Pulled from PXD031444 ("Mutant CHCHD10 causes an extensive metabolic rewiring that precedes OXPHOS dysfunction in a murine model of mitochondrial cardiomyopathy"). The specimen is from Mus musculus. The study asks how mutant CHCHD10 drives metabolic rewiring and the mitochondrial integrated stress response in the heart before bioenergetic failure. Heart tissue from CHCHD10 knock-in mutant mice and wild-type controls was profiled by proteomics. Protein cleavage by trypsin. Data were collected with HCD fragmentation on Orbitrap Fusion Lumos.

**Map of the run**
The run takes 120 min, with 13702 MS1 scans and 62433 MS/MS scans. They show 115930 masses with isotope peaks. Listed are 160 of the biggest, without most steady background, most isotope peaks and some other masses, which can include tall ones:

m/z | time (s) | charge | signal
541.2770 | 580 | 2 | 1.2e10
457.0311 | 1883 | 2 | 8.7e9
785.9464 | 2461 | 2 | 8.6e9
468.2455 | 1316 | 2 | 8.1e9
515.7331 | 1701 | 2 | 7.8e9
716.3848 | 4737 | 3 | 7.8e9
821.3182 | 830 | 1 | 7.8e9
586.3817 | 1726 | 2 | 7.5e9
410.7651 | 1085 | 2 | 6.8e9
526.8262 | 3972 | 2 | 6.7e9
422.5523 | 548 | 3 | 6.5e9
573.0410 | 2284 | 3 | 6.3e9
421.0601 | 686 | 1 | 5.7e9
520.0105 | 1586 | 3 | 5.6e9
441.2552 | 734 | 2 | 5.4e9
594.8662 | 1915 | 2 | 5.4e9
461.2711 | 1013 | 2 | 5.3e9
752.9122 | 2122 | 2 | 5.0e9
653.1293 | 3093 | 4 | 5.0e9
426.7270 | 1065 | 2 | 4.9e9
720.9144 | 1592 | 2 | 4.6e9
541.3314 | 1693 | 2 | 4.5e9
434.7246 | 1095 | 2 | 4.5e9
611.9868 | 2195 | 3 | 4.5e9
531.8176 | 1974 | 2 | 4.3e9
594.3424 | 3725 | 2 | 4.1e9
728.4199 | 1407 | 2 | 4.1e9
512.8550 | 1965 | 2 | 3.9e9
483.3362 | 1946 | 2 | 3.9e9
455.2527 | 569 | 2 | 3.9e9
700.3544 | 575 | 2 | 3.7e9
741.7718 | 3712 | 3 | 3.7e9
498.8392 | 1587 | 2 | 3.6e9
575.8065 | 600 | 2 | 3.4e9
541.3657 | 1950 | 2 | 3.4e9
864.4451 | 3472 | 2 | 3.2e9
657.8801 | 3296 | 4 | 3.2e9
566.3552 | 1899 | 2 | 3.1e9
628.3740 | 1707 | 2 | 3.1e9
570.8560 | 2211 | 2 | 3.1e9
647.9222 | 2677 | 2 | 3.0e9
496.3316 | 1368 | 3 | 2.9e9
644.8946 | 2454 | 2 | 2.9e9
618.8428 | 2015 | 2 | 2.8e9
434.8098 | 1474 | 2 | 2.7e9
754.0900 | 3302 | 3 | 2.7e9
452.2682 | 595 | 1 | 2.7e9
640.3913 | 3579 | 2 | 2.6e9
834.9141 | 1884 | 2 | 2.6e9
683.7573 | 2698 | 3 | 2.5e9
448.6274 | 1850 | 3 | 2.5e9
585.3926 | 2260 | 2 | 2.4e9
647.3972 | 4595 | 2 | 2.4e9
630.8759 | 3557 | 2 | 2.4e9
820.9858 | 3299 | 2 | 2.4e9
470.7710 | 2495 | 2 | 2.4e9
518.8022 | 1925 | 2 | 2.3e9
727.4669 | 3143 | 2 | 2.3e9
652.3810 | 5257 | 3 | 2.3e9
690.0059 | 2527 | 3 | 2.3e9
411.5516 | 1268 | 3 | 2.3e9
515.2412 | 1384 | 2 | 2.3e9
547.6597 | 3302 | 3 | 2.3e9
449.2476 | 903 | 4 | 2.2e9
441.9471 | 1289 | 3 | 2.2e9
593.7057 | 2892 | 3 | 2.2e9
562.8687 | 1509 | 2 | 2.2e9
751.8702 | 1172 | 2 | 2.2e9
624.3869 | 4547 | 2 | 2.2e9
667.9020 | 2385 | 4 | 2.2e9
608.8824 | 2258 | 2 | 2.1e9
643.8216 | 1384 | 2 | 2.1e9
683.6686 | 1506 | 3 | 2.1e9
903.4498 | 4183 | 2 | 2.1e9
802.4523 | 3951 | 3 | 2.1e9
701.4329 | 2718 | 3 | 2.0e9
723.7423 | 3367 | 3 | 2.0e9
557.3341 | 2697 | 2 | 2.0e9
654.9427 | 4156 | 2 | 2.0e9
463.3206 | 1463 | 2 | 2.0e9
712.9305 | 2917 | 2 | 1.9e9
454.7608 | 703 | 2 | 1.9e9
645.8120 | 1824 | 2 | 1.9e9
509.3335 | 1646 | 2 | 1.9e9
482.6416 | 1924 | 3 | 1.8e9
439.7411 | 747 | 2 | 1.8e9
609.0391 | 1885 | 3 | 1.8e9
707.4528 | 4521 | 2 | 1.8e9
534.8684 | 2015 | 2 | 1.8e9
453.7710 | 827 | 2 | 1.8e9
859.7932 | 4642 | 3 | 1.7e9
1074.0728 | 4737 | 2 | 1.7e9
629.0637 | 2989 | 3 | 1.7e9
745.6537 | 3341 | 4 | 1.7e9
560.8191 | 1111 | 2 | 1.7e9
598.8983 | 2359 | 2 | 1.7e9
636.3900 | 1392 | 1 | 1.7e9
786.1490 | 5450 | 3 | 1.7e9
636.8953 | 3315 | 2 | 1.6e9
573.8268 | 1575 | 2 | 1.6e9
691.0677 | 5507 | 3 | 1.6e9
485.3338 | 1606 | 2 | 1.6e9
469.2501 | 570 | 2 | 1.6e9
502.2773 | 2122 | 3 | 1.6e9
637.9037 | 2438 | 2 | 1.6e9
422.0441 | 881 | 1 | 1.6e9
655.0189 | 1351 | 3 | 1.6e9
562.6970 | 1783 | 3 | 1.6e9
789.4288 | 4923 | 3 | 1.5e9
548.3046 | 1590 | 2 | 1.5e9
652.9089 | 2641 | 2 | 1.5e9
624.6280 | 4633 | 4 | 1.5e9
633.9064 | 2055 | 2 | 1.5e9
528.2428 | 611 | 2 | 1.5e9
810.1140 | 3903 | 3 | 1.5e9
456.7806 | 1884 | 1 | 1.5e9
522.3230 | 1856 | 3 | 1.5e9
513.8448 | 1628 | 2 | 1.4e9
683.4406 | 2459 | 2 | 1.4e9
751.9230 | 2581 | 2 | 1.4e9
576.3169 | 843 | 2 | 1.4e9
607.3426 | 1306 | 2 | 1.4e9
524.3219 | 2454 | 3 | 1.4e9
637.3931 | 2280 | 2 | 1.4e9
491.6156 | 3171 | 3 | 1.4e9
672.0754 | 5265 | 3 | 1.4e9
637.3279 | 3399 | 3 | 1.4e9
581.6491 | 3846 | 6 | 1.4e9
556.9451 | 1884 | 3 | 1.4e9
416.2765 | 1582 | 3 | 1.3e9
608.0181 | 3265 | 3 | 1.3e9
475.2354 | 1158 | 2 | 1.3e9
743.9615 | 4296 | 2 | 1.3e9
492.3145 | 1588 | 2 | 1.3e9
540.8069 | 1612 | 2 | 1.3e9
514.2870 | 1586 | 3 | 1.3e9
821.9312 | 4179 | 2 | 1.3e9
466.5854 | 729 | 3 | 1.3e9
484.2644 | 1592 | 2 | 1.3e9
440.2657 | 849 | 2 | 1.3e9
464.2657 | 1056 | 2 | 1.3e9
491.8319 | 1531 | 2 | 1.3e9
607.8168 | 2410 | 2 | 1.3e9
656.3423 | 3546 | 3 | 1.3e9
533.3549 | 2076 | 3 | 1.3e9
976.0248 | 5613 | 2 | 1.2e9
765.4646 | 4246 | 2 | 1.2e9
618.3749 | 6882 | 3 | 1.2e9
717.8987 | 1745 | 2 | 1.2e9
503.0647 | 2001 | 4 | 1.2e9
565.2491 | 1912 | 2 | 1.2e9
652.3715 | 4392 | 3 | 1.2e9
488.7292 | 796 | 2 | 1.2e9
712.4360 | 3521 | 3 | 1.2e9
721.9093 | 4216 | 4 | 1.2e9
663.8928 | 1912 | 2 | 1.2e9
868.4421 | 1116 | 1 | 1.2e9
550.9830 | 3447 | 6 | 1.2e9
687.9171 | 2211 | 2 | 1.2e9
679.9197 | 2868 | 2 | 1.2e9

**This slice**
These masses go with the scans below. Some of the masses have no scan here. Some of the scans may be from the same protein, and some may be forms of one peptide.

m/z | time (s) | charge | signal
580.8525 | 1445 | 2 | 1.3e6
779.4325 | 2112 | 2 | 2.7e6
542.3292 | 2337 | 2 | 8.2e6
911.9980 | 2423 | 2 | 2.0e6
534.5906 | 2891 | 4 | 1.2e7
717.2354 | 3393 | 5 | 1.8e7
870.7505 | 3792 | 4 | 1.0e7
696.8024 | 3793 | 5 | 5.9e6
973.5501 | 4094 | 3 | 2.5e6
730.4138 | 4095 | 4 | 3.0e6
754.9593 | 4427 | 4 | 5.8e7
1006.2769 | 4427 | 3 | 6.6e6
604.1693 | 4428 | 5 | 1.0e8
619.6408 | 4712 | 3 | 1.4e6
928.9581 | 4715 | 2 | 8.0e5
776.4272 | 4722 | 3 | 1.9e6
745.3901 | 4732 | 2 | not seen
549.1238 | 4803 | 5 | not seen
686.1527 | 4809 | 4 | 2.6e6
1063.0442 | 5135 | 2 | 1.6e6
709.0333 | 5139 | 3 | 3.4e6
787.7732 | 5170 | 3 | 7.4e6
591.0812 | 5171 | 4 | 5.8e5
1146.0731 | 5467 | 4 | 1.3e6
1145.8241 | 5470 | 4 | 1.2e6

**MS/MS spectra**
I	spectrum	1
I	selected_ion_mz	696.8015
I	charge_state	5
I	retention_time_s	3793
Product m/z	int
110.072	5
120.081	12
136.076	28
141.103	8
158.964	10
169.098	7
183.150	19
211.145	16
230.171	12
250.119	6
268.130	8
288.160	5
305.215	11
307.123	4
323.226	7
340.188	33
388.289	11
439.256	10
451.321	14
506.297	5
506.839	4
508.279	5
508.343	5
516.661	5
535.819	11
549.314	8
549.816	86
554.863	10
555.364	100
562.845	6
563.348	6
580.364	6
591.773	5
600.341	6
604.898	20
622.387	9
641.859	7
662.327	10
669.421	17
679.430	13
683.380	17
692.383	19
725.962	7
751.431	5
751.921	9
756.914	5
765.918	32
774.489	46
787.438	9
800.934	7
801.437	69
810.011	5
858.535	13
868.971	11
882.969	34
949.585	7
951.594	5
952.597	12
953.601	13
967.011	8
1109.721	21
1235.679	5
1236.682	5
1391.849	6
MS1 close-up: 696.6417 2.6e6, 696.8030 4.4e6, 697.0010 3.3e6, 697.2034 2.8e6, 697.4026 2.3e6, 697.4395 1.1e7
Labelled peaks:
y1 +K[TMTpro]: 451.32
y2 +E: 580.36
y3(2+) +K[TMTpro]: 506.84
y4 +P: 1109.72
y4(2+): 555.36
y5(2+) +V: 604.90
y6(2+) +E: 669.42
y7(2+) +L: 725.96
y8(2+) +P: 774.49
y8(3+): 516.66
y9(2+) +A: 810.01
y10(2+) +P: 858.54
b4(2+): 549.82
b6(2+) +PS: 641.86
b7(2+) +T: 692.38
b8(2+) +F: 765.92
b9(2+) +A: 801.44
b10(2+) +Y: 882.97
b12(2+) +PA: 967.01
b7-H2O(2+): 683.38
b8-H2O(2+): 756.91
internal PA-CO: 141.10
internal PA: 169.10
internal PL-CO: 183.15
internal PL: 211.15
internal PLE: 340.19
internal PLEV: 439.26
internal PAPLE: 508.28
F immonium: 120.08
Y immonium: 136.08
intact tag: 305.22
Peptide: [TMTpro]-SNC[Carbamidomethyl]K[TMTpro]PSTFAYPAPLEVPK[TMTpro]EK[TMTpro]
Est. probability: 0.99
Source protein: 26S proteasome non-ATPase regulatory subunit 1 (Psmd1, Q3TXS7)

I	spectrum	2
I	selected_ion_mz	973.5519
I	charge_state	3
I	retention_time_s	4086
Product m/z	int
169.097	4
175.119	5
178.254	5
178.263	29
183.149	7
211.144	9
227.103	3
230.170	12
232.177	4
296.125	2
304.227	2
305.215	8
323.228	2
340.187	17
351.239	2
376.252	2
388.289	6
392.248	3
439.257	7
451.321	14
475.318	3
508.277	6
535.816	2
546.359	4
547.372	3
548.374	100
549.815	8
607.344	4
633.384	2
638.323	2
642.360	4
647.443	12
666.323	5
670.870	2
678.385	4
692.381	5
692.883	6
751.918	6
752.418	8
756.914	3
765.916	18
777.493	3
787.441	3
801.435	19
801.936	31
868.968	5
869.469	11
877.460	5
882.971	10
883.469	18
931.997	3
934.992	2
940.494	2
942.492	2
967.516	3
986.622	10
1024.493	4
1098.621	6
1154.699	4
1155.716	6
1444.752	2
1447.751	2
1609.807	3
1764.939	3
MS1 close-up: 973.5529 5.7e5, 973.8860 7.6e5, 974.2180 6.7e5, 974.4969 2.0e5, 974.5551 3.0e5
Compared with scan 1, this peptide measures about 561.34 Da lighter. Recurring here: that scan's b4(2+), b7(2+), b8(2+), b9(2+), b10(2+) and y1. Moved by the same mass: scan 1's y4 to 548.37 (y2 here).
Labelled peaks:
y1 +K[TMTpro]: 451.32
y2 +P: 548.37
y3 +V: 647.44
y6 +PLE: 986.62
y8 +PA: 1154.70
b1 +[TMTpro]-S: 392.25
b3 +NC[Carbamidomethyl]: 666.32
b4 +K[TMTpro]: 1098.62
b4(2+): 549.82
b7(2+) +PST: 692.38
b8(2+) +F: 765.92
b9(2+) +A: 801.44
b10 +Y: 1764.94
b10(2+): 882.97
b8-H2O(2+): 756.91
a3: 638.32
internal PA: 169.10
internal PL-CO: 183.15
internal PL: 211.14
internal PLE: 340.19
internal PLEV: 439.26
internal PAPLE: 508.28
internal PAPLEV: 607.34
intact tag: 305.22
b7(2+) M+1: 692.88
b9(2+) M+1: 801.94
b10(2+) M+1: 883.47
Peptide: [TMTpro]-SNC[Carbamidomethyl]K[TMTpro]PSTFAYPAPLEVPK[TMTpro]
Est. probability: 0.99
Source protein: 26S proteasome non-ATPase regulatory subunit 1 (Psmd1, Q3TXS7)

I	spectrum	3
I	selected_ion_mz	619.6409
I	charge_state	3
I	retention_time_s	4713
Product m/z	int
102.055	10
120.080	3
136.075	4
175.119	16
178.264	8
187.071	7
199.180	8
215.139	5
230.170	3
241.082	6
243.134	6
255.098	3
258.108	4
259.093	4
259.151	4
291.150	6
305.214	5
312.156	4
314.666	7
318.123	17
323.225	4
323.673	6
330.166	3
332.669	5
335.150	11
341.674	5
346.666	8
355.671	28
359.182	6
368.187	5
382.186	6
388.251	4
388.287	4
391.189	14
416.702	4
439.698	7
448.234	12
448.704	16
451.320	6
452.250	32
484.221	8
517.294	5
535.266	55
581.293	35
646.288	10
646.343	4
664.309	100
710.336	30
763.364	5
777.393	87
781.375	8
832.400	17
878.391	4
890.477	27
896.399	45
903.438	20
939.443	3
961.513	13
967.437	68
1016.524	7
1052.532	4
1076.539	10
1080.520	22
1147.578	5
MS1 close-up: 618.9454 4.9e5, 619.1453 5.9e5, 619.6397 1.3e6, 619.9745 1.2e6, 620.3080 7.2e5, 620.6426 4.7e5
Labelled peaks:
y1 +R: 175.12
y2 +C[Carbamidomethyl]: 335.15
y3 +L: 448.23
y4 +S: 535.27
y5 +E: 664.31
y6 +I: 777.39
y7 +L: 890.48
y8 +A: 961.51
y9 +D: 1076.54
y10 +A: 1147.58
b1 +[TMTpro]-M[Oxidation]: 452.25
b2 +E: 581.29
b3 +E: 710.34
b4 +A: 781.38
b5 +D: 896.40
b6 +A: 967.44
b7 +L: 1080.52
y2-NH3: 318.12
b2-CH4SO: 517.29
b4-H2O: 763.36
b5-CH4SO: 832.40
b5-H2O: 878.39
b6-CH4SO: 903.44
b7-CH4SO: 1016.52
a6: 939.44
a7: 1052.53
internal AD: 187.07
internal IE-CO: 215.14
internal EE-H2O: 241.08
internal IE: 243.13
internal ADA: 258.11
internal EE: 259.09
internal IES-H2O: 312.16
internal IES: 330.17
E immonium: 102.06
intact tag: 305.21
Peptide: [TMTpro]-M[Oxidation]EEADALIESLC[Carbamidomethyl]R
Est. probability: 0.99
Source protein: 26S proteasome non-ATPase regulatory subunit 1 (Psmd1, Q3TXS7)

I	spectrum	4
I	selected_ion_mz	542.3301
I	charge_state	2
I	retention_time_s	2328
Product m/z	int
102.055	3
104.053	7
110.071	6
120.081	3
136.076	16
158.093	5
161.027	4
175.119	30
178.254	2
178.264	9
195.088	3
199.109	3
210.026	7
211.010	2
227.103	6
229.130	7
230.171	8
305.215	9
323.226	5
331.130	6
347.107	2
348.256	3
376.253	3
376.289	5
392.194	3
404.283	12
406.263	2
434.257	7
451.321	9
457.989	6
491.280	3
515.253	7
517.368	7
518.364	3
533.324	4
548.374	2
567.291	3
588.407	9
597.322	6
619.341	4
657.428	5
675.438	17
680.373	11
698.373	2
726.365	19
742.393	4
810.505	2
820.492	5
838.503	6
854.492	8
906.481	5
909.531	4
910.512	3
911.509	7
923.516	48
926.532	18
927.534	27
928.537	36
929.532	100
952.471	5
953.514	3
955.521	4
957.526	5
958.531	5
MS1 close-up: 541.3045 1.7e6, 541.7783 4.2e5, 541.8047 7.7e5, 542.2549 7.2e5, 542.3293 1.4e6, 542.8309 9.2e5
Labelled peaks:
y1 +R: 175.12
y5: 567.29
y6 +L: 680.37
b1 +[TMTpro]-V: 404.28
b2 +L: 517.37
b3 +A: 588.41
b4 +S: 675.44
b5 +Y: 838.50
b6 +A: 909.53
y1-NH3: 158.09
y2-NH3: 229.13
y3-NH3: 392.19
b4-H2O: 657.43
b5-H2O: 820.49
a1: 376.29
a5: 810.51
prec-H2O(2+): 533.32
Y immonium: 136.08
intact tag: 305.22
Peptide: [TMTpro]-VLASYAR
Est. probability: 0.99
Source protein: Long-chain fatty acid transport protein 1 (Slc27a1, Q60714)

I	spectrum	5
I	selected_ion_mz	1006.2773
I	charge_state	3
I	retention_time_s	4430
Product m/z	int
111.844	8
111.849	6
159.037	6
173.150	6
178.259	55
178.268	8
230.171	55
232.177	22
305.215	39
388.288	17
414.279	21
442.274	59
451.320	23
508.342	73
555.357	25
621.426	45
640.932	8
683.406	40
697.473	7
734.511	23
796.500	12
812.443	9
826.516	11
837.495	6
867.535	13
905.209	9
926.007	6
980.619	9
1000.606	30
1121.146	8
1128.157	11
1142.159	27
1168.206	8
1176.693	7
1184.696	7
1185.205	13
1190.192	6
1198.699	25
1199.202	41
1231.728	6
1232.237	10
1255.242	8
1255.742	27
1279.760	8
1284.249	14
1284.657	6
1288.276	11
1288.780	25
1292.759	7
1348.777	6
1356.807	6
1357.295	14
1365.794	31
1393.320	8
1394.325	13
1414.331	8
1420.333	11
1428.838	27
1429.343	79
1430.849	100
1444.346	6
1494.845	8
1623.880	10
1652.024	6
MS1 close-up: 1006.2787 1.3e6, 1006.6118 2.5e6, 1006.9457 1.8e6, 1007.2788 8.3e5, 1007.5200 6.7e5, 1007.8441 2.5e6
Labelled peaks:
y1 +K[TMTpro]: 451.32
y2 +G: 508.34
y3 +L: 621.43
y4 +L: 734.51
y6(2+) +NK[TMTpro]: 640.93
y7(2+) +L: 697.47
y9 +EE: 1652.02
y9(2+): 826.52
y16(2+): 1231.73
y17(2+) +L: 1288.28
b1 +[TMTpro]-H: 442.27
b2 +L: 555.36
b4 +QL: 796.50
b5 +A: 867.54
b6 +I: 980.62
b9 +RND: 1365.79
b10 +E: 1494.85
b11 +E: 1623.88
b11(2+): 812.44
b13(2+) +LN: 926.01
b14(2+) +K[TMTpro]: 1142.16
b15(2+) +L: 1198.70
b16(2+) +L: 1255.24
y17-NH3(2+): 1279.76
b9-NH3: 1348.78
b15-NH3(2+): 1190.19
a1: 414.28
prec-NH3(3+): 1000.61
intact tag: 305.22
b15(2+) M+1: 1199.20
y16(2+) M+1: 1232.24
y17(2+) M+1: 1288.78
Peptide: [TMTpro]-HLQLAIRNDEELNK[TMTpro]LLGK[TMTpro]
Est. probability: 0.99
Source protein: Histone H2A type 2-A (Hist2h2aa1, Q6GSS7) (or a close relative)

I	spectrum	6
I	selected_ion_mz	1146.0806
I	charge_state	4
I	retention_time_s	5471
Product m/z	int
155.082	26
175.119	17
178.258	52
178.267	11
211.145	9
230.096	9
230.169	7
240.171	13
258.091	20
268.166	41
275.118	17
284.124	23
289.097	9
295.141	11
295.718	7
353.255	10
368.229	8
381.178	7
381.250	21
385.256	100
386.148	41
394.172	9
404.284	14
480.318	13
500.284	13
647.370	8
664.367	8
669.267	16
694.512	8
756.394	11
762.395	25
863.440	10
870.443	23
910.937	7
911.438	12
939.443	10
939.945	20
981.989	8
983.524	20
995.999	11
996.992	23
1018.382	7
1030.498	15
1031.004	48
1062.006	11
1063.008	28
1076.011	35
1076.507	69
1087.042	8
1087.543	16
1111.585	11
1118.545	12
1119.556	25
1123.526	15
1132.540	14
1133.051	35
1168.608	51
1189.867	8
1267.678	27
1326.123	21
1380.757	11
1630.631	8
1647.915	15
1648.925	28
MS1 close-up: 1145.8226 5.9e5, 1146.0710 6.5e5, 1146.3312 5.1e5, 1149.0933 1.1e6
Labelled peaks:
y1 +R: 175.12
y3 +PL: 385.26
y4 +D: 500.28
y6 +QQ: 756.39
y7 +N: 870.44
y8 +I: 983.52
y9 +Q: 1111.59
y10 +G: 1168.61
y11 +V: 1267.68
y12 +L: 1380.76
y15 +PGL: 1647.92
b1 +[TMTpro]-V: 404.28
b3 +NE: 647.37
b4 +D: 762.40
b5 +T: 863.44
b7 +ME: 1123.53
b13(2+): 910.94
b14(2+) +G: 939.44
b15(2+) +L: 996.00
b16(2+) +C[Carbamidomethyl]: 1076.01
b17(2+) +I: 1132.54
y3-NH3: 368.23
internal PGL: 268.17
internal PGE: 284.12
internal PGEP: 381.18
internal PGLL: 381.25
internal PC[Carbamidomethyl]Q: 386.15
internal PGLLV: 480.32
internal PC[Carbamidomethyl]QPGE: 669.27
b13(2+) M+1: 911.44
b14(2+) M+1: 939.95
b16(2+) M+1: 1076.51
b17(2+) M+1: 1133.05
y15 M+1: 1648.93
Peptide: [TMTpro]-VNEDTMEPLRDSEGLC[Carbamidomethyl]IPC[Carbamidomethyl]QPGEPGLLVGQINQQDPLR with an M+2 precursor
Est. probability: 0.90
Source protein: Long-chain fatty acid transport protein 1 (Slc27a1, Q60714)

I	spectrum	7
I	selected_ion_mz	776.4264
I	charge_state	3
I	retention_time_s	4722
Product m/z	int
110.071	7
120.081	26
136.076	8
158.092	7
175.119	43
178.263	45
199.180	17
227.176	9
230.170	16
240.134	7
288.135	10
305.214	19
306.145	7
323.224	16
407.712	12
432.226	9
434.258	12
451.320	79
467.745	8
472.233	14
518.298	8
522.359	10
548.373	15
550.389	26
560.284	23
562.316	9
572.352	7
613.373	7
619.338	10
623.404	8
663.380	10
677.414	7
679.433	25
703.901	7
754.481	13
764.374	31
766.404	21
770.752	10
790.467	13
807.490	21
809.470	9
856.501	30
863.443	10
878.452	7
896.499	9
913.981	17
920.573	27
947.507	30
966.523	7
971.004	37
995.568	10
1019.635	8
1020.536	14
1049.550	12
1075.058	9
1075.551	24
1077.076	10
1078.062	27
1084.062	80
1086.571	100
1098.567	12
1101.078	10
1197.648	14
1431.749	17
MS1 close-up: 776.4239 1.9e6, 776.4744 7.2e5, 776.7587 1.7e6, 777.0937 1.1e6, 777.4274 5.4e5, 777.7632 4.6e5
Labelled peaks:
y1 +R: 175.12
y5: 572.35
y8 +GNL: 856.50
y16(2+): 947.51
b1 +[TMTpro]-E: 434.26
b2 +Q: 562.32
b3 +G: 619.34
b4 +F: 766.40
b6 +LS: 966.52
b13(2+): 913.98
b14(2+) +N: 971.00
b15(2+) +V: 1020.54
b16(2+) +I: 1077.08
y1-NH3: 158.09
y9-NH3: 995.57
y12-NH3: 1431.75
prec-NH3(3+): 770.75
F immonium: 120.08
Y immonium: 136.08
intact tag: 305.21
Peptide: [TMTpro]-EQGFLSYWRGNLANVIR
Est. probability: 0.99
Source protein: ADP/ATP translocase 4 (Slc25a31, Q3V132)

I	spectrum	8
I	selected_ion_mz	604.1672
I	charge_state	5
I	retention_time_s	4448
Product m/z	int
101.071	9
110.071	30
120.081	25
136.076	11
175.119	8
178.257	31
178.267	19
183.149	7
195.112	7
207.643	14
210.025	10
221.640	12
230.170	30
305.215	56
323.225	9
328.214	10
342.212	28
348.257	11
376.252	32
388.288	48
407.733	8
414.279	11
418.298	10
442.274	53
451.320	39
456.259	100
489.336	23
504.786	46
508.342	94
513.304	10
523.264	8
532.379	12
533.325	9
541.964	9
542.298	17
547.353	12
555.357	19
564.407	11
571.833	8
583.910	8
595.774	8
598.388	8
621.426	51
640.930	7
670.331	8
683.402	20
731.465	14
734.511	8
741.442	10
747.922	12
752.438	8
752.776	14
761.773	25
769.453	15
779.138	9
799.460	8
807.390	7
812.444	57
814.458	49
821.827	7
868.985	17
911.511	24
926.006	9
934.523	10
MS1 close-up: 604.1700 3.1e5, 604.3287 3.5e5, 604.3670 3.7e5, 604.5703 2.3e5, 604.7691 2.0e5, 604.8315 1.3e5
Same neutral mass as scan 5, in a different charge state and at about the same time. Recurring here: scan 5's b2, b11(2+), b13(2+), y1, y2, y3, y4 and y6(2+).
Labelled peaks:
y1 +K[TMTpro]: 451.32
y2 +G: 508.34
y3 +L: 621.43
y4 +L: 734.51
y5(2+) +K[TMTpro]: 583.91
y6(2+) +N: 640.93
b1 +[TMTpro]-H: 442.27
b1(2+): 221.64
b2 +L: 555.36
b3(2+) +Q: 342.21
b9(2+): 683.40
b10(2+) +E: 747.92
b11(2+) +E: 812.44
b11(3+): 541.96
b12(2+) +L: 868.99
b13(2+) +N: 926.01
b14(3+) +K[TMTpro]: 761.77
a1: 414.28
Q immonium: 101.07
H immonium: 110.07
intact tag: 305.22
b11(3+) M+1: 542.30
Peptide: [TMTpro]-HLQLAIRNDEELNK[TMTpro]LLGK[TMTpro]
Est. probability: 0.99
Source protein: Histone H2A type 2-A (Hist2h2aa1, Q6GSS7) (or a close relative)

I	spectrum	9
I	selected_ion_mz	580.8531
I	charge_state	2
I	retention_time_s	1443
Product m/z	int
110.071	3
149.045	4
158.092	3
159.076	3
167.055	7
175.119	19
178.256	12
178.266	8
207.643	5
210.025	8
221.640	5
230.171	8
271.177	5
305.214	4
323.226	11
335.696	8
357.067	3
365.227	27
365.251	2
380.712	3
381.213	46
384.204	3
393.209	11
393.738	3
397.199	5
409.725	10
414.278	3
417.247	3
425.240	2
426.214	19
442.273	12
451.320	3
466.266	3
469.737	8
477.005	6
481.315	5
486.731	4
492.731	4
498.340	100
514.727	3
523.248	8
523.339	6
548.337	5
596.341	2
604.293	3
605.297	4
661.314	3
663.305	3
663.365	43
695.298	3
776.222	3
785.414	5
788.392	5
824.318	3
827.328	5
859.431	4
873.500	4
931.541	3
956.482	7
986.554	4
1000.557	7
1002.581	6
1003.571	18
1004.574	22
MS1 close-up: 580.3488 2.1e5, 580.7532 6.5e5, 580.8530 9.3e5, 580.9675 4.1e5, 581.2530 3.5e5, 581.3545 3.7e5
Labelled peaks:
y1 +R: 175.12
y4 +PIL: 498.34
y6(2+) +K[TMTpro]D: 523.34
b2 +DK[TMTpro]: 548.34
b3 +D: 663.37
b4(2+) +P: 380.71
b5 +I: 873.50
y1-NH3: 158.09
y2-NH3: 271.18
y4-NH3: 481.32
y5-NH3: 596.34
intact tag: 305.21
Peptide: DK[TMTpro]DPILR
Est. probability: 0.99
Source protein: 26S proteasome non-ATPase regulatory subunit 1 (Psmd1, Q3TXS7)

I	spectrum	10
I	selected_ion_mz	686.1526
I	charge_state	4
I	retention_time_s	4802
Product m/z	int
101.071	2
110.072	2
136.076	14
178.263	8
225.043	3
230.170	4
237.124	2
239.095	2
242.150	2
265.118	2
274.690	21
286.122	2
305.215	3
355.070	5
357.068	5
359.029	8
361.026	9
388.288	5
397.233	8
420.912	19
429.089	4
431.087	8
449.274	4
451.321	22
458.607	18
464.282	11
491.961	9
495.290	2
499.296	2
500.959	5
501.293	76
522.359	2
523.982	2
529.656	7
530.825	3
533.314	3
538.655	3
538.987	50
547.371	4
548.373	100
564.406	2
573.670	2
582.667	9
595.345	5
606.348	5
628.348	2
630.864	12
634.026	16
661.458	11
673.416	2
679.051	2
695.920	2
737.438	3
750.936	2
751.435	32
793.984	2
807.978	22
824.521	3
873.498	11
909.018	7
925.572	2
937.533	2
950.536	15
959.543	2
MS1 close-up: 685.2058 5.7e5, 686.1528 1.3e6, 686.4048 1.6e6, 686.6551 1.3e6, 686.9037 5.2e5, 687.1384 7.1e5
Labelled peaks:
y1 +K[TMTpro]: 451.32
y2 +P: 548.37
y2(2+): 274.69
y3 +L: 661.46
y4 +Y: 824.52
y5 +T: 925.57
b2 +[TMTpro]-GH: 499.30
b4(2+) +EK[TMTpro]: 530.83
b5(2+) +E: 595.35
b5(3+): 397.23
b6(2+) +A: 630.86
b6(3+): 420.91
b7(3+) +L: 458.61
b8(2+) +Q: 751.44
b8(3+): 501.29
b9(2+) +L: 807.98
b9(3+): 538.99
b10(2+) +M: 873.50
b10(3+): 582.67
b11(2+) +A: 909.02
b11(3+): 606.35
b12(2+) +T: 959.54
b12-H2O(2+): 950.54
internal TY-CO: 237.12
internal LQ: 242.15
internal TY: 265.12
Q immonium: 101.07
H immonium: 110.07
Y immonium: 136.08
intact tag: 305.22
Peptide: [TMTpro]-GHEK[TMTpro]EALQLMATYLPK[TMTpro]
Est. probability: 0.99
Source protein: 26S proteasome non-ATPase regulatory subunit 1 (Psmd1, Q3TXS7)

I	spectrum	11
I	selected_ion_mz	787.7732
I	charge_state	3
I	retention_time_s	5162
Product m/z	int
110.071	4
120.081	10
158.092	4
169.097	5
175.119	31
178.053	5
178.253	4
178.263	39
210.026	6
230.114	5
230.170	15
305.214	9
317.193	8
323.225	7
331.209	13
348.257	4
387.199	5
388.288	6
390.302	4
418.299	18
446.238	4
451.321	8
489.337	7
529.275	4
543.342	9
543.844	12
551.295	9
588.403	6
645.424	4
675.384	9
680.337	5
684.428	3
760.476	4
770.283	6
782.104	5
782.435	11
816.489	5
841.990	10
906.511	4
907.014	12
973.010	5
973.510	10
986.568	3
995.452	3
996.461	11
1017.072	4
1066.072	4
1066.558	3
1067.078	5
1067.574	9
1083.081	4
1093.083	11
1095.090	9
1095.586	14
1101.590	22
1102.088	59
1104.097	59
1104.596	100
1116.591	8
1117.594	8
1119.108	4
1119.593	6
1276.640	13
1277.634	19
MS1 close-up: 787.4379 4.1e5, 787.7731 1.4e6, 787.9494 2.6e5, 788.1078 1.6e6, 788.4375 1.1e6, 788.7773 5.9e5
Labelled peaks:
y1 +R: 175.12
y4 +FTQ: 551.30
y5 +E: 680.34
y7 +WE: 995.45
y10 +PAI: 1276.64
b1 +[TMTpro]-L: 418.30
b2 +A: 489.34
b3 +V: 588.40
b4 +G: 645.42
b6 +NG: 816.49
b8(2+) +LR: 543.34
y1-NH3: 158.09
y3-NH3: 387.20
a1: 390.30
prec-NH3(3+): 782.10
F immonium: 120.08
intact tag: 305.21
b8(2+) M+1: 543.84
prec-NH3(3+) M+1: 782.44
y10 M+1: 1277.63
Peptide: [TMTpro]-LAVGNGLRPAIWEEFTQR
Est. probability: 0.99
Source protein: Long-chain fatty acid transport protein 1 (Slc27a1, Q60714)

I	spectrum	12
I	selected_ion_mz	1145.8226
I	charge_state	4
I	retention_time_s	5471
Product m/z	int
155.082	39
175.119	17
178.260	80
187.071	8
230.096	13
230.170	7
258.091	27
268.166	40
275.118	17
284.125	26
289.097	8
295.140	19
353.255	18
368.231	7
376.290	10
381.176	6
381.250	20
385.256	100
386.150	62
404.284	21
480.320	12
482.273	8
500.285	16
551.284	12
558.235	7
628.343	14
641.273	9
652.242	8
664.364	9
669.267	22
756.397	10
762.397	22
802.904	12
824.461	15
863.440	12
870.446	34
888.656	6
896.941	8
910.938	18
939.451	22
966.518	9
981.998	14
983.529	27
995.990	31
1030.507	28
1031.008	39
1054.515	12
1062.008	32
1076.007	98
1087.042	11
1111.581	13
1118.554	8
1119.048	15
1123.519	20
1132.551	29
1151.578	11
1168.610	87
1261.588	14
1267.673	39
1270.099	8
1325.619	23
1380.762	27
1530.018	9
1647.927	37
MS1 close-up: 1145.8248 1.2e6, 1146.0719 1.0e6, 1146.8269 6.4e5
Labelled peaks:
y1 +R: 175.12
y3 +PL: 385.26
y4 +D: 500.29
y5 +Q: 628.34
y6 +Q: 756.40
y7 +N: 870.45
y8 +I: 983.53
y9 +Q: 1111.58
y10 +G: 1168.61
y11 +V: 1267.67
y12 +L: 1380.76
y15 +PGL: 1647.93
y15(2+): 824.46
b1 +[TMTpro]-V: 404.28
b4 +NED: 762.40
b5 +T: 863.44
b7 +ME: 1123.52
b11(2+): 802.90
b13(2+) +SE: 910.94
b14(2+) +G: 939.45
b15(2+) +L: 995.99
b16(2+) +C[Carbamidomethyl]: 1076.01
b17(2+) +I: 1132.55
y3-NH3: 368.23
y4-H2O: 482.27
y10-NH3: 1151.58
a1: 376.29
internal PG: 155.08
internal EG: 187.07
internal PC[Carbamidomethyl]-CO: 230.10
internal PC[Carbamidomethyl]: 258.09
internal PGL: 268.17
internal PGE: 284.13
internal C[Carbamidomethyl]Q: 289.10
internal PGEP: 381.18
internal PGLL: 381.25
internal PC[Carbamidomethyl]Q: 386.15
internal PGLLV: 480.32
internal PGEPGL: 551.28
internal PC[Carbamidomethyl]QPGE: 669.27
Peptide: [TMTpro]-VNEDTMEPLRDSEGLC[Carbamidomethyl]IPC[Carbamidomethyl]QPGEPGLLVGQINQQDPLR with an M+1 precursor
Est. probability: 0.95
Source protein: Long-chain fatty acid transport protein 1 (Slc27a1, Q60714)

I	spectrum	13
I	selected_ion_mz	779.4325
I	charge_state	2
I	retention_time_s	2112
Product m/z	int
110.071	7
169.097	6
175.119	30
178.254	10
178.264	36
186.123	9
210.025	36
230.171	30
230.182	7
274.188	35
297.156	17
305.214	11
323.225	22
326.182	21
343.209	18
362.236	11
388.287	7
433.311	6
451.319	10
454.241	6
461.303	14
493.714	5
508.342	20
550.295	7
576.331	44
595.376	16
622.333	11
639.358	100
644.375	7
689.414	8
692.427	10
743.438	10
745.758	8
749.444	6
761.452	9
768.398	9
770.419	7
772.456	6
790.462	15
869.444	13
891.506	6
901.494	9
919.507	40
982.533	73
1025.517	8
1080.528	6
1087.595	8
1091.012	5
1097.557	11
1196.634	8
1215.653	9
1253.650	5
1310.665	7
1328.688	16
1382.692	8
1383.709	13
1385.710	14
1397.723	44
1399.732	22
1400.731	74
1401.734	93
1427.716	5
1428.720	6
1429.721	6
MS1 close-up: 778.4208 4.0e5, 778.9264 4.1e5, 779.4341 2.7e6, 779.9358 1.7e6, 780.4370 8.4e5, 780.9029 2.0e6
Labelled peaks:
y1 +R: 175.12
y3 +PA: 343.21
y6 +PAQ: 639.36
y7 +E: 768.40
y8 +T: 869.44
y9 +L: 982.53
y10 +D: 1097.56
y11 +V: 1196.63
b1 +[TMTpro]-G: 362.24
b2 +V: 461.30
b3 +D: 576.33
b4 +L: 689.41
b5 +T: 790.46
b6 +E: 919.51
b8 +PA: 1087.60
b9 +Q: 1215.65
y3-NH3: 326.18
y4-NH3: 454.24
y6-NH3: 622.33
y10-NH3: 1080.53
b5-H2O: 772.46
b6-H2O: 901.49
a2: 433.31
a6: 891.51
prec-H2O(2+): 770.42
internal PA: 169.10
internal PAQ: 297.16
intact tag: 305.21
Peptide: [TMTpro]-GVDLTEPAQPAR
Est. probability: 0.99
Source protein: Ras-related protein Rab-5A (Rab5a, Q9CQD1)

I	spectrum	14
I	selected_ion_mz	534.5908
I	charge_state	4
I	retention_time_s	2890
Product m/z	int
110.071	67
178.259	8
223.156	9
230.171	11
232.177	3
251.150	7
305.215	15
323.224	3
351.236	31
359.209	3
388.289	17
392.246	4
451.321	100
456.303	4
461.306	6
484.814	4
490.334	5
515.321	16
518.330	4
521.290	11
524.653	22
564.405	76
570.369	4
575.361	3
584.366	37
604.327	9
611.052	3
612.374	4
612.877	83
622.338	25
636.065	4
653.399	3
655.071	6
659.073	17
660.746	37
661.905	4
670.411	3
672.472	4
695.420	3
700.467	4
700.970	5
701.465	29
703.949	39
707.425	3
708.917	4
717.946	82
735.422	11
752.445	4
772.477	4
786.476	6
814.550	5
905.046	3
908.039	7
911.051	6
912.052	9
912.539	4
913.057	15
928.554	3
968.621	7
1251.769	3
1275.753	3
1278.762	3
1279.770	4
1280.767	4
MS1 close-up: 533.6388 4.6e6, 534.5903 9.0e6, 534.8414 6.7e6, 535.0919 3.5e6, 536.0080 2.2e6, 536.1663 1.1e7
Labelled peaks:
y1 +K[TMTpro]: 451.32
y2 +I: 564.41
y3 +H: 701.47
y3(2+): 351.24
y4 +L: 814.55
y5(2+) +P: 456.30
y6 +G: 968.62
y6(2+): 484.81
y7(2+) +K[TMTpro]: 700.97
b1 +[TMTpro]-S: 392.25
b2 +E: 521.29
b3 +T: 622.34
b4 +I: 735.42
b5(2+) +K[TMTpro]: 584.37
b6(2+) +G: 612.88
b8(2+) +PL: 717.95
b9(2+) +H: 786.48
b9(3+): 524.65
b3-H2O: 604.33
b5-H2O(2+): 575.36
a4: 707.43
internal LH-CO: 223.16
internal LH: 251.15
internal K[TMTpro]G: 490.33
internal IK[TMTpro]GP: 700.47
H immonium: 110.07
intact tag: 305.22
Peptide: [TMTpro]-SETIK[TMTpro]GPLHIK[TMTpro]
Est. probability: 0.99
Source protein: Iron-sulfur cluster assembly factor IBA57, mitochondrial (Iba57, Q8CAK1)

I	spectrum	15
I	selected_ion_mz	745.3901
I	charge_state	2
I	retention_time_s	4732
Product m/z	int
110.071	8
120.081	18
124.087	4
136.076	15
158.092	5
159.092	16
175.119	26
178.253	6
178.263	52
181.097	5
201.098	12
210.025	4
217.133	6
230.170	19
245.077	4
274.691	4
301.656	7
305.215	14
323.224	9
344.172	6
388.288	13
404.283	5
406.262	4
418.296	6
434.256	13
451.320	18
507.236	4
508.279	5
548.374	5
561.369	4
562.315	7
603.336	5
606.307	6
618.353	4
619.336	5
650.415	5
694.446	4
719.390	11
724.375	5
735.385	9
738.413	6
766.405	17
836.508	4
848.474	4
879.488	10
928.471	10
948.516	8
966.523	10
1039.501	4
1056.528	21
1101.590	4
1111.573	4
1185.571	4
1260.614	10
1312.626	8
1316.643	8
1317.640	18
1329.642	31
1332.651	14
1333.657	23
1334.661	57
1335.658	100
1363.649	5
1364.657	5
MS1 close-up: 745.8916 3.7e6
Relative to scan 7, the neutral mass is about 837.49 Da lighter. The peaks in common include that scan's b1, b2, b3, b4, b6 and y1.
Labelled peaks:
y1 +R: 175.12
y5: 724.38
y7 +GF: 928.47
y8 +Q: 1056.53
b1 +[TMTpro]-E: 434.26
b2 +Q: 562.32
b3 +G: 619.34
b4 +F: 766.41
b5 +L: 879.49
b6 +S: 966.52
y1-NH3: 158.09
y2-NH3: 344.17
y3-NH3: 507.24
y8-NH3: 1039.50
b6-H2O: 948.52
b7-H2O: 1111.57
a1: 406.26
a4: 738.41
F immonium: 120.08
Y immonium: 136.08
W immonium: 159.09
intact tag: 305.22
Peptide: [TMTpro]-EQGFLSYWR
Est. probability: 0.99
Source protein: ADP/ATP translocase 4 (Slc25a31, Q3V132)

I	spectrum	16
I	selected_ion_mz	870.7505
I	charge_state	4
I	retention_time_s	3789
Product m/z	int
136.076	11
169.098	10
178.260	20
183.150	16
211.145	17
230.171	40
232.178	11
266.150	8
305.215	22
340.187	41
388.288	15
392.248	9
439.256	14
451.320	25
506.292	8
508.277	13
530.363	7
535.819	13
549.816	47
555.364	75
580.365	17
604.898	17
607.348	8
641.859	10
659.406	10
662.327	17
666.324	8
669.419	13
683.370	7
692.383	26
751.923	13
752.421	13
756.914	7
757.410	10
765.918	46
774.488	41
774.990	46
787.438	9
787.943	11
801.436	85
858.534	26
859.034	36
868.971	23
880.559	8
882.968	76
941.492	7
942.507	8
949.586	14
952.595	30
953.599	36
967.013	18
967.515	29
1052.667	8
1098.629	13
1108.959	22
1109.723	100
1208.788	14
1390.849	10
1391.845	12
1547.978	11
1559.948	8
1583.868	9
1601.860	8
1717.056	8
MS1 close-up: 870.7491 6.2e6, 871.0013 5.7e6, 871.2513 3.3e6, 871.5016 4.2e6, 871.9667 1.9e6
Same neutral mass as scan 1, in a different charge state and at about the same time. Shared peaks include that scan's y1, y2, y4, y4(2+), y5(2+), y6(2+), y8(2+) and y10(2+).
Labelled peaks:
y1 +K[TMTpro]: 451.32
y2 +E: 580.37
y4 +PK[TMTpro]: 1109.72
y4(2+): 555.36
y5 +V: 1208.79
y5(2+): 604.90
y6(2+) +E: 669.42
y8 +PL: 1547.98
y8(2+): 774.49
y10(2+) +PA: 858.53
b1 +[TMTpro]-S: 392.25
b2 +N: 506.29
b3 +C[Carbamidomethyl]: 666.32
b4 +K[TMTpro]: 1098.63
b4(2+): 549.82
b6(2+) +PS: 641.86
b7(2+) +T: 692.38
b8(2+) +F: 765.92
b9 +A: 1601.86
b9(2+): 801.44
b10(2+) +Y: 882.97
b12(2+) +PA: 967.01
b8-H2O(2+): 756.91
b8-NH3(2+): 757.41
internal PA: 169.10
internal PL-CO: 183.15
internal PL: 211.15
internal PAP: 266.15
internal PLE: 340.19
internal PLEV: 439.26
internal PAPLE: 508.28
internal K[TMTpro]P: 530.36
internal PAPLEV: 607.35
internal PK[TMTpro]E: 659.41
Y immonium: 136.08
intact tag: 305.22
y8(2+) M+1: 774.99
y10(2+) M+1: 859.03
b12(2+) M+1: 967.52
Peptide: [TMTpro]-SNC[Carbamidomethyl]K[TMTpro]PSTFAYPAPLEVPK[TMTpro]EK[TMTpro]
Est. probability: 0.99
Source protein: 26S proteasome non-ATPase regulatory subunit 1 (Psmd1, Q3TXS7)

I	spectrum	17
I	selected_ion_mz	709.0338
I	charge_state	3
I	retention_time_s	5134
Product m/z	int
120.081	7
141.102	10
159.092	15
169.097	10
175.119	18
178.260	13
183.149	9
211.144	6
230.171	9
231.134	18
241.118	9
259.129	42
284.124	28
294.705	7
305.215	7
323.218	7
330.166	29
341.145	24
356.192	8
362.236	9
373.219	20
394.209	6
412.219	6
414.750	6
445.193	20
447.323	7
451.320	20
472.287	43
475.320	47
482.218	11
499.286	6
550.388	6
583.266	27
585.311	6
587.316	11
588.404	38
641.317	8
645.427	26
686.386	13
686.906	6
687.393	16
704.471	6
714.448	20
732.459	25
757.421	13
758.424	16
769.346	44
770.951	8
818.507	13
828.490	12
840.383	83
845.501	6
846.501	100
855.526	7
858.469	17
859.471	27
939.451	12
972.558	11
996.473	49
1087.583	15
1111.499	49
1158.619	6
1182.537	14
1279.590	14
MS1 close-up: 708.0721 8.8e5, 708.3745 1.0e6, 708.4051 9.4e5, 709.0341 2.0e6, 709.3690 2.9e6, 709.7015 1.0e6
Labelled peaks:
y1 +R: 175.12
y3 +C[Carbamidomethyl]F: 482.22
y4 +T: 583.27
y5 +W: 769.35
y6 +A: 840.38
y7 +V: 939.45
y8 +G: 996.47
y9 +D: 1111.50
y10 +A: 1182.54
y11 +P: 1279.59
b1 +[TMTpro]-G: 362.24
b2 +L: 475.32
b3 +L: 588.40
b4 +G: 645.43
b5 +S: 732.46
b6 +N: 846.50
b5-H2O: 714.45
b6-H2O: 828.49
a2: 447.32
a6: 818.51
internal PA-CO: 141.10
internal PA: 169.10
internal PAD: 284.12
internal PADG: 341.15
F immonium: 120.08
W immonium: 159.09
intact tag: 305.22
Peptide: [TMTpro]-GLLGSNPADGVAWTC[Carbamidomethyl]FR
Est. probability: 0.99
Source protein: Iron-sulfur cluster assembly factor IBA57, mitochondrial (Iba57, Q8CAK1)

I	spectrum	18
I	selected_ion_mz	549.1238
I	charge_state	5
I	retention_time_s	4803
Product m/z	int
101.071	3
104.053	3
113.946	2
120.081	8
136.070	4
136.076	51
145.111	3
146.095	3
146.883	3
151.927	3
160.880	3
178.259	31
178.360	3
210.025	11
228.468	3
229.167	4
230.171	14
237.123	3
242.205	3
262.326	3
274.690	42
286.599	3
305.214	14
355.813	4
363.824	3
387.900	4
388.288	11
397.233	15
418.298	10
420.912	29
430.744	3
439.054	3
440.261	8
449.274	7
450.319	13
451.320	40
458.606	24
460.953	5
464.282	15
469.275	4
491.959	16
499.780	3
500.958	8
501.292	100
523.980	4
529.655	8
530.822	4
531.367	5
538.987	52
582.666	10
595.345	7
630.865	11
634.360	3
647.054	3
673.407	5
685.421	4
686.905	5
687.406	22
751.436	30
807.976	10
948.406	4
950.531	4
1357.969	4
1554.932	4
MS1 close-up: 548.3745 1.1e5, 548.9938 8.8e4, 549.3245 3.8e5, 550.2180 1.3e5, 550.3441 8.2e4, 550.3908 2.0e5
Same neutral mass as scan 10, at another charge and at about the same time. Recurring here: that scan's b7(3+), b8(2+), b8(3+), b9(2+), b9(3+), b10(3+), y1 and y2(2+).
Labelled peaks:
y1 +K[TMTpro]: 451.32
y2(2+) +P: 274.69
b4(2+): 530.82
b5(2+) +E: 595.35
b5(3+): 397.23
b6(2+) +A: 630.87
b6(3+): 420.91
b7(2+) +L: 687.41
b7(3+): 458.61
b8(2+) +Q: 751.44
b8(3+): 501.29
b9(2+) +L: 807.98
b9(3+): 538.99
b10(3+) +M: 582.67
b12-H2O(2+): 950.53
Q immonium: 101.07
M immonium: 104.05
Y immonium: 136.08
intact tag: 305.21
Peptide: [TMTpro]-GHEK[TMTpro]EALQLMATYLPK[TMTpro]
Est. probability: 0.99
Source protein: 26S proteasome non-ATPase regulatory subunit 1 (Psmd1, Q3TXS7)

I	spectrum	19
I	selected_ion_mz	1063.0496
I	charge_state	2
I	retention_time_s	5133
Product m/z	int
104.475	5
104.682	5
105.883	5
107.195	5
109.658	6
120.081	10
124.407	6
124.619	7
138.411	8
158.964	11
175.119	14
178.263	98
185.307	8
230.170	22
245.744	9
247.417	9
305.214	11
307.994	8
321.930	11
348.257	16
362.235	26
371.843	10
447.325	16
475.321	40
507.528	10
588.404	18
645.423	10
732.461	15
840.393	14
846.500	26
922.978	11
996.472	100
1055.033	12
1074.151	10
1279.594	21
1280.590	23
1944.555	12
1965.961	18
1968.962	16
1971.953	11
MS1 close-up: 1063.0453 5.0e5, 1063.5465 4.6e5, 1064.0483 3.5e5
Same neutral mass as scan 17, at another charge and at about the same time. Shared peaks include scan 17's b3, b4, b5, b6, y1, y6, y8 and y11.
Labelled peaks:
y1 +R: 175.12
y6: 840.39
y8 +GV: 996.47
y11 +PAD: 1279.59
b1 +[TMTpro]-G: 362.24
b2 +L: 475.32
b3 +L: 588.40
b4 +G: 645.42
b5 +S: 732.46
b6 +N: 846.50
a2: 447.33
F immonium: 120.08
intact tag: 305.21
y11 M+1: 1280.59
Peptide: [TMTpro]-GLLGSNPADGVAWTC[Carbamidomethyl]FR
Est. probability: 0.99
Source protein: Iron-sulfur cluster assembly factor IBA57, mitochondrial (Iba57, Q8CAK1)

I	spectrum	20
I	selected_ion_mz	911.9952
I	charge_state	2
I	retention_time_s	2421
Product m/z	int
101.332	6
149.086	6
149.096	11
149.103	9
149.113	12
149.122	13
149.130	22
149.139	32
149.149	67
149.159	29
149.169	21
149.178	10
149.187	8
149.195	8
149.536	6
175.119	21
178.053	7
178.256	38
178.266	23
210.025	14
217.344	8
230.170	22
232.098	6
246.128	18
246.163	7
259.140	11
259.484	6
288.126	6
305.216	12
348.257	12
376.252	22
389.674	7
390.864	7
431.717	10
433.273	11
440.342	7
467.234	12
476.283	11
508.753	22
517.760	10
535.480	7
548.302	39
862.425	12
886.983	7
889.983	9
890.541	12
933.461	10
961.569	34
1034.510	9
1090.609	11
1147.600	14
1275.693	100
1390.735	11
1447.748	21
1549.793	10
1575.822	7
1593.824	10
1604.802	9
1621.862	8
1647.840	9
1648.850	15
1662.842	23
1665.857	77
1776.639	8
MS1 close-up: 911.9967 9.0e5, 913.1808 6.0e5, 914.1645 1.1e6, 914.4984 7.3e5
Labelled peaks:
y1 +R: 175.12
y11: 1275.69
y12 +D: 1390.74
y13 +G: 1447.75
b1 +[TMTpro]-A: 376.25
b2 +G: 433.27
b3 +D: 548.30
b13: 1648.85
a1: 348.26
intact tag: 305.22
Peptide: [TMTpro]-AGDTIPC[Carbamidomethyl]IFQAVAR
Est. probability: 0.90
Source protein: Long-chain fatty acid transport protein 1 (Slc27a1, Q60714)

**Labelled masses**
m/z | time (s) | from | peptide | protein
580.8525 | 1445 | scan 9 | DK[TMTpro]DPILR | Psmd1
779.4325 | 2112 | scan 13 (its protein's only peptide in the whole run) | [TMTpro]-GVDLTEPAQPAR | Rab5a (rests on one peptide)
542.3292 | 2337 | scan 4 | [TMTpro]-VLASYAR | Slc27a1
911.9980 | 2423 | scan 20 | [TMTpro]-AGDTIPC[Carbamidomethyl]IFQAVAR | Slc27a1
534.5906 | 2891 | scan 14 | [TMTpro]-SETIK[TMTpro]GPLHIK[TMTpro] | Iba57
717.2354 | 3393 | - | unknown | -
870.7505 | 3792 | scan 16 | [TMTpro]-SNC[Carbamidomethyl]K[TMTpro]PSTFAYPAPLEVPK[TMTpro]EK[TMTpro] | Psmd1
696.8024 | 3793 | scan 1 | [TMTpro]-SNC[Carbamidomethyl]K[TMTpro]PSTFAYPAPLEVPK[TMTpro]EK[TMTpro] | Psmd1
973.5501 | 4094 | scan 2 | [TMTpro]-SNC[Carbamidomethyl]K[TMTpro]PSTFAYPAPLEVPK[TMTpro] | Psmd1
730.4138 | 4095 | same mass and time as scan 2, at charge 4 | [TMTpro]-SNC[Carbamidomethyl]K[TMTpro]PSTFAYPAPLEVPK[TMTpro] | Psmd1
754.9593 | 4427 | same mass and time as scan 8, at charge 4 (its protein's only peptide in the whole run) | [TMTpro]-HLQLAIRNDEELNK[TMTpro]LLGK[TMTpro] | Hist2h2aa1 (or a close relative) (rests on one peptide)
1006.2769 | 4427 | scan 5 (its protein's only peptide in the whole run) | [TMTpro]-HLQLAIRNDEELNK[TMTpro]LLGK[TMTpro] | Hist2h2aa1 (or a close relative) (rests on one peptide)
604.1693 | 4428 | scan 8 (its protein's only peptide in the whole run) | [TMTpro]-HLQLAIRNDEELNK[TMTpro]LLGK[TMTpro] | Hist2h2aa1 (or a close relative) (rests on one peptide)
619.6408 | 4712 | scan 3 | [TMTpro]-M[Oxidation]EEADALIESLC[Carbamidomethyl]R | Psmd1
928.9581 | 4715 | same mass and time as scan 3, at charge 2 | [TMTpro]-M[Oxidation]EEADALIESLC[Carbamidomethyl]R | Psmd1
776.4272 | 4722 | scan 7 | [TMTpro]-EQGFLSYWRGNLANVIR | Slc25a31
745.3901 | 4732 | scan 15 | [TMTpro]-EQGFLSYWR | Slc25a31
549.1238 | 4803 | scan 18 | [TMTpro]-GHEK[TMTpro]EALQLMATYLPK[TMTpro] | Psmd1
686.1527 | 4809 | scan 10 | [TMTpro]-GHEK[TMTpro]EALQLMATYLPK[TMTpro] | Psmd1
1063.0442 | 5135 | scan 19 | [TMTpro]-GLLGSNPADGVAWTC[Carbamidomethyl]FR | Iba57
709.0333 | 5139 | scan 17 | [TMTpro]-GLLGSNPADGVAWTC[Carbamidomethyl]FR | Iba57
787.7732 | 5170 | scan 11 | [TMTpro]-LAVGNGLRPAIWEEFTQR | Slc27a1
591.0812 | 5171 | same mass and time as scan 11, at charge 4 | [TMTpro]-LAVGNGLRPAIWEEFTQR | Slc27a1
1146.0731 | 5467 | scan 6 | [TMTpro]-VNEDTMEPLRDSEGLC[Carbamidomethyl]IPC[Carbamidomethyl]QPGEPGLLVGQINQQDPLR with an M+2 precursor | Slc27a1
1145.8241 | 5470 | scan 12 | [TMTpro]-VNEDTMEPLRDSEGLC[Carbamidomethyl]IPC[Carbamidomethyl]QPGEPGLLVGQINQQDPLR with an M+1 precursor | Slc27a1

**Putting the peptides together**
- Scans 1, 2, 3, 9, 10, 16 and 18: 5 peptides of 26S proteasome non-ATPase regulatory subunit 1 (Psmd1, Q3TXS7). These scans cover residues 414-429, 560-579 and 804-823 of its 953 residues.
- Scans 4, 6, 11, 12 and 20: 4 peptides of Long-chain fatty acid transport protein 1 (Slc27a1, Q60714). These scans cover residues 74-87, 360-377, 424-461 and 575-581 of its 646 residues.
- Scans 7 and 15: 2 peptides of ADP/ATP translocase 4 (Slc25a31, Q3V132). These scans cover residues 77-93 of its 320 residues.
- Scans 14, 17 and 19: 2 peptides of Iron-sulfur cluster assembly factor IBA57, mitochondrial (Iba57, Q8CAK1). These scans cover residues 36-52 and 326-336 of its 358 residues.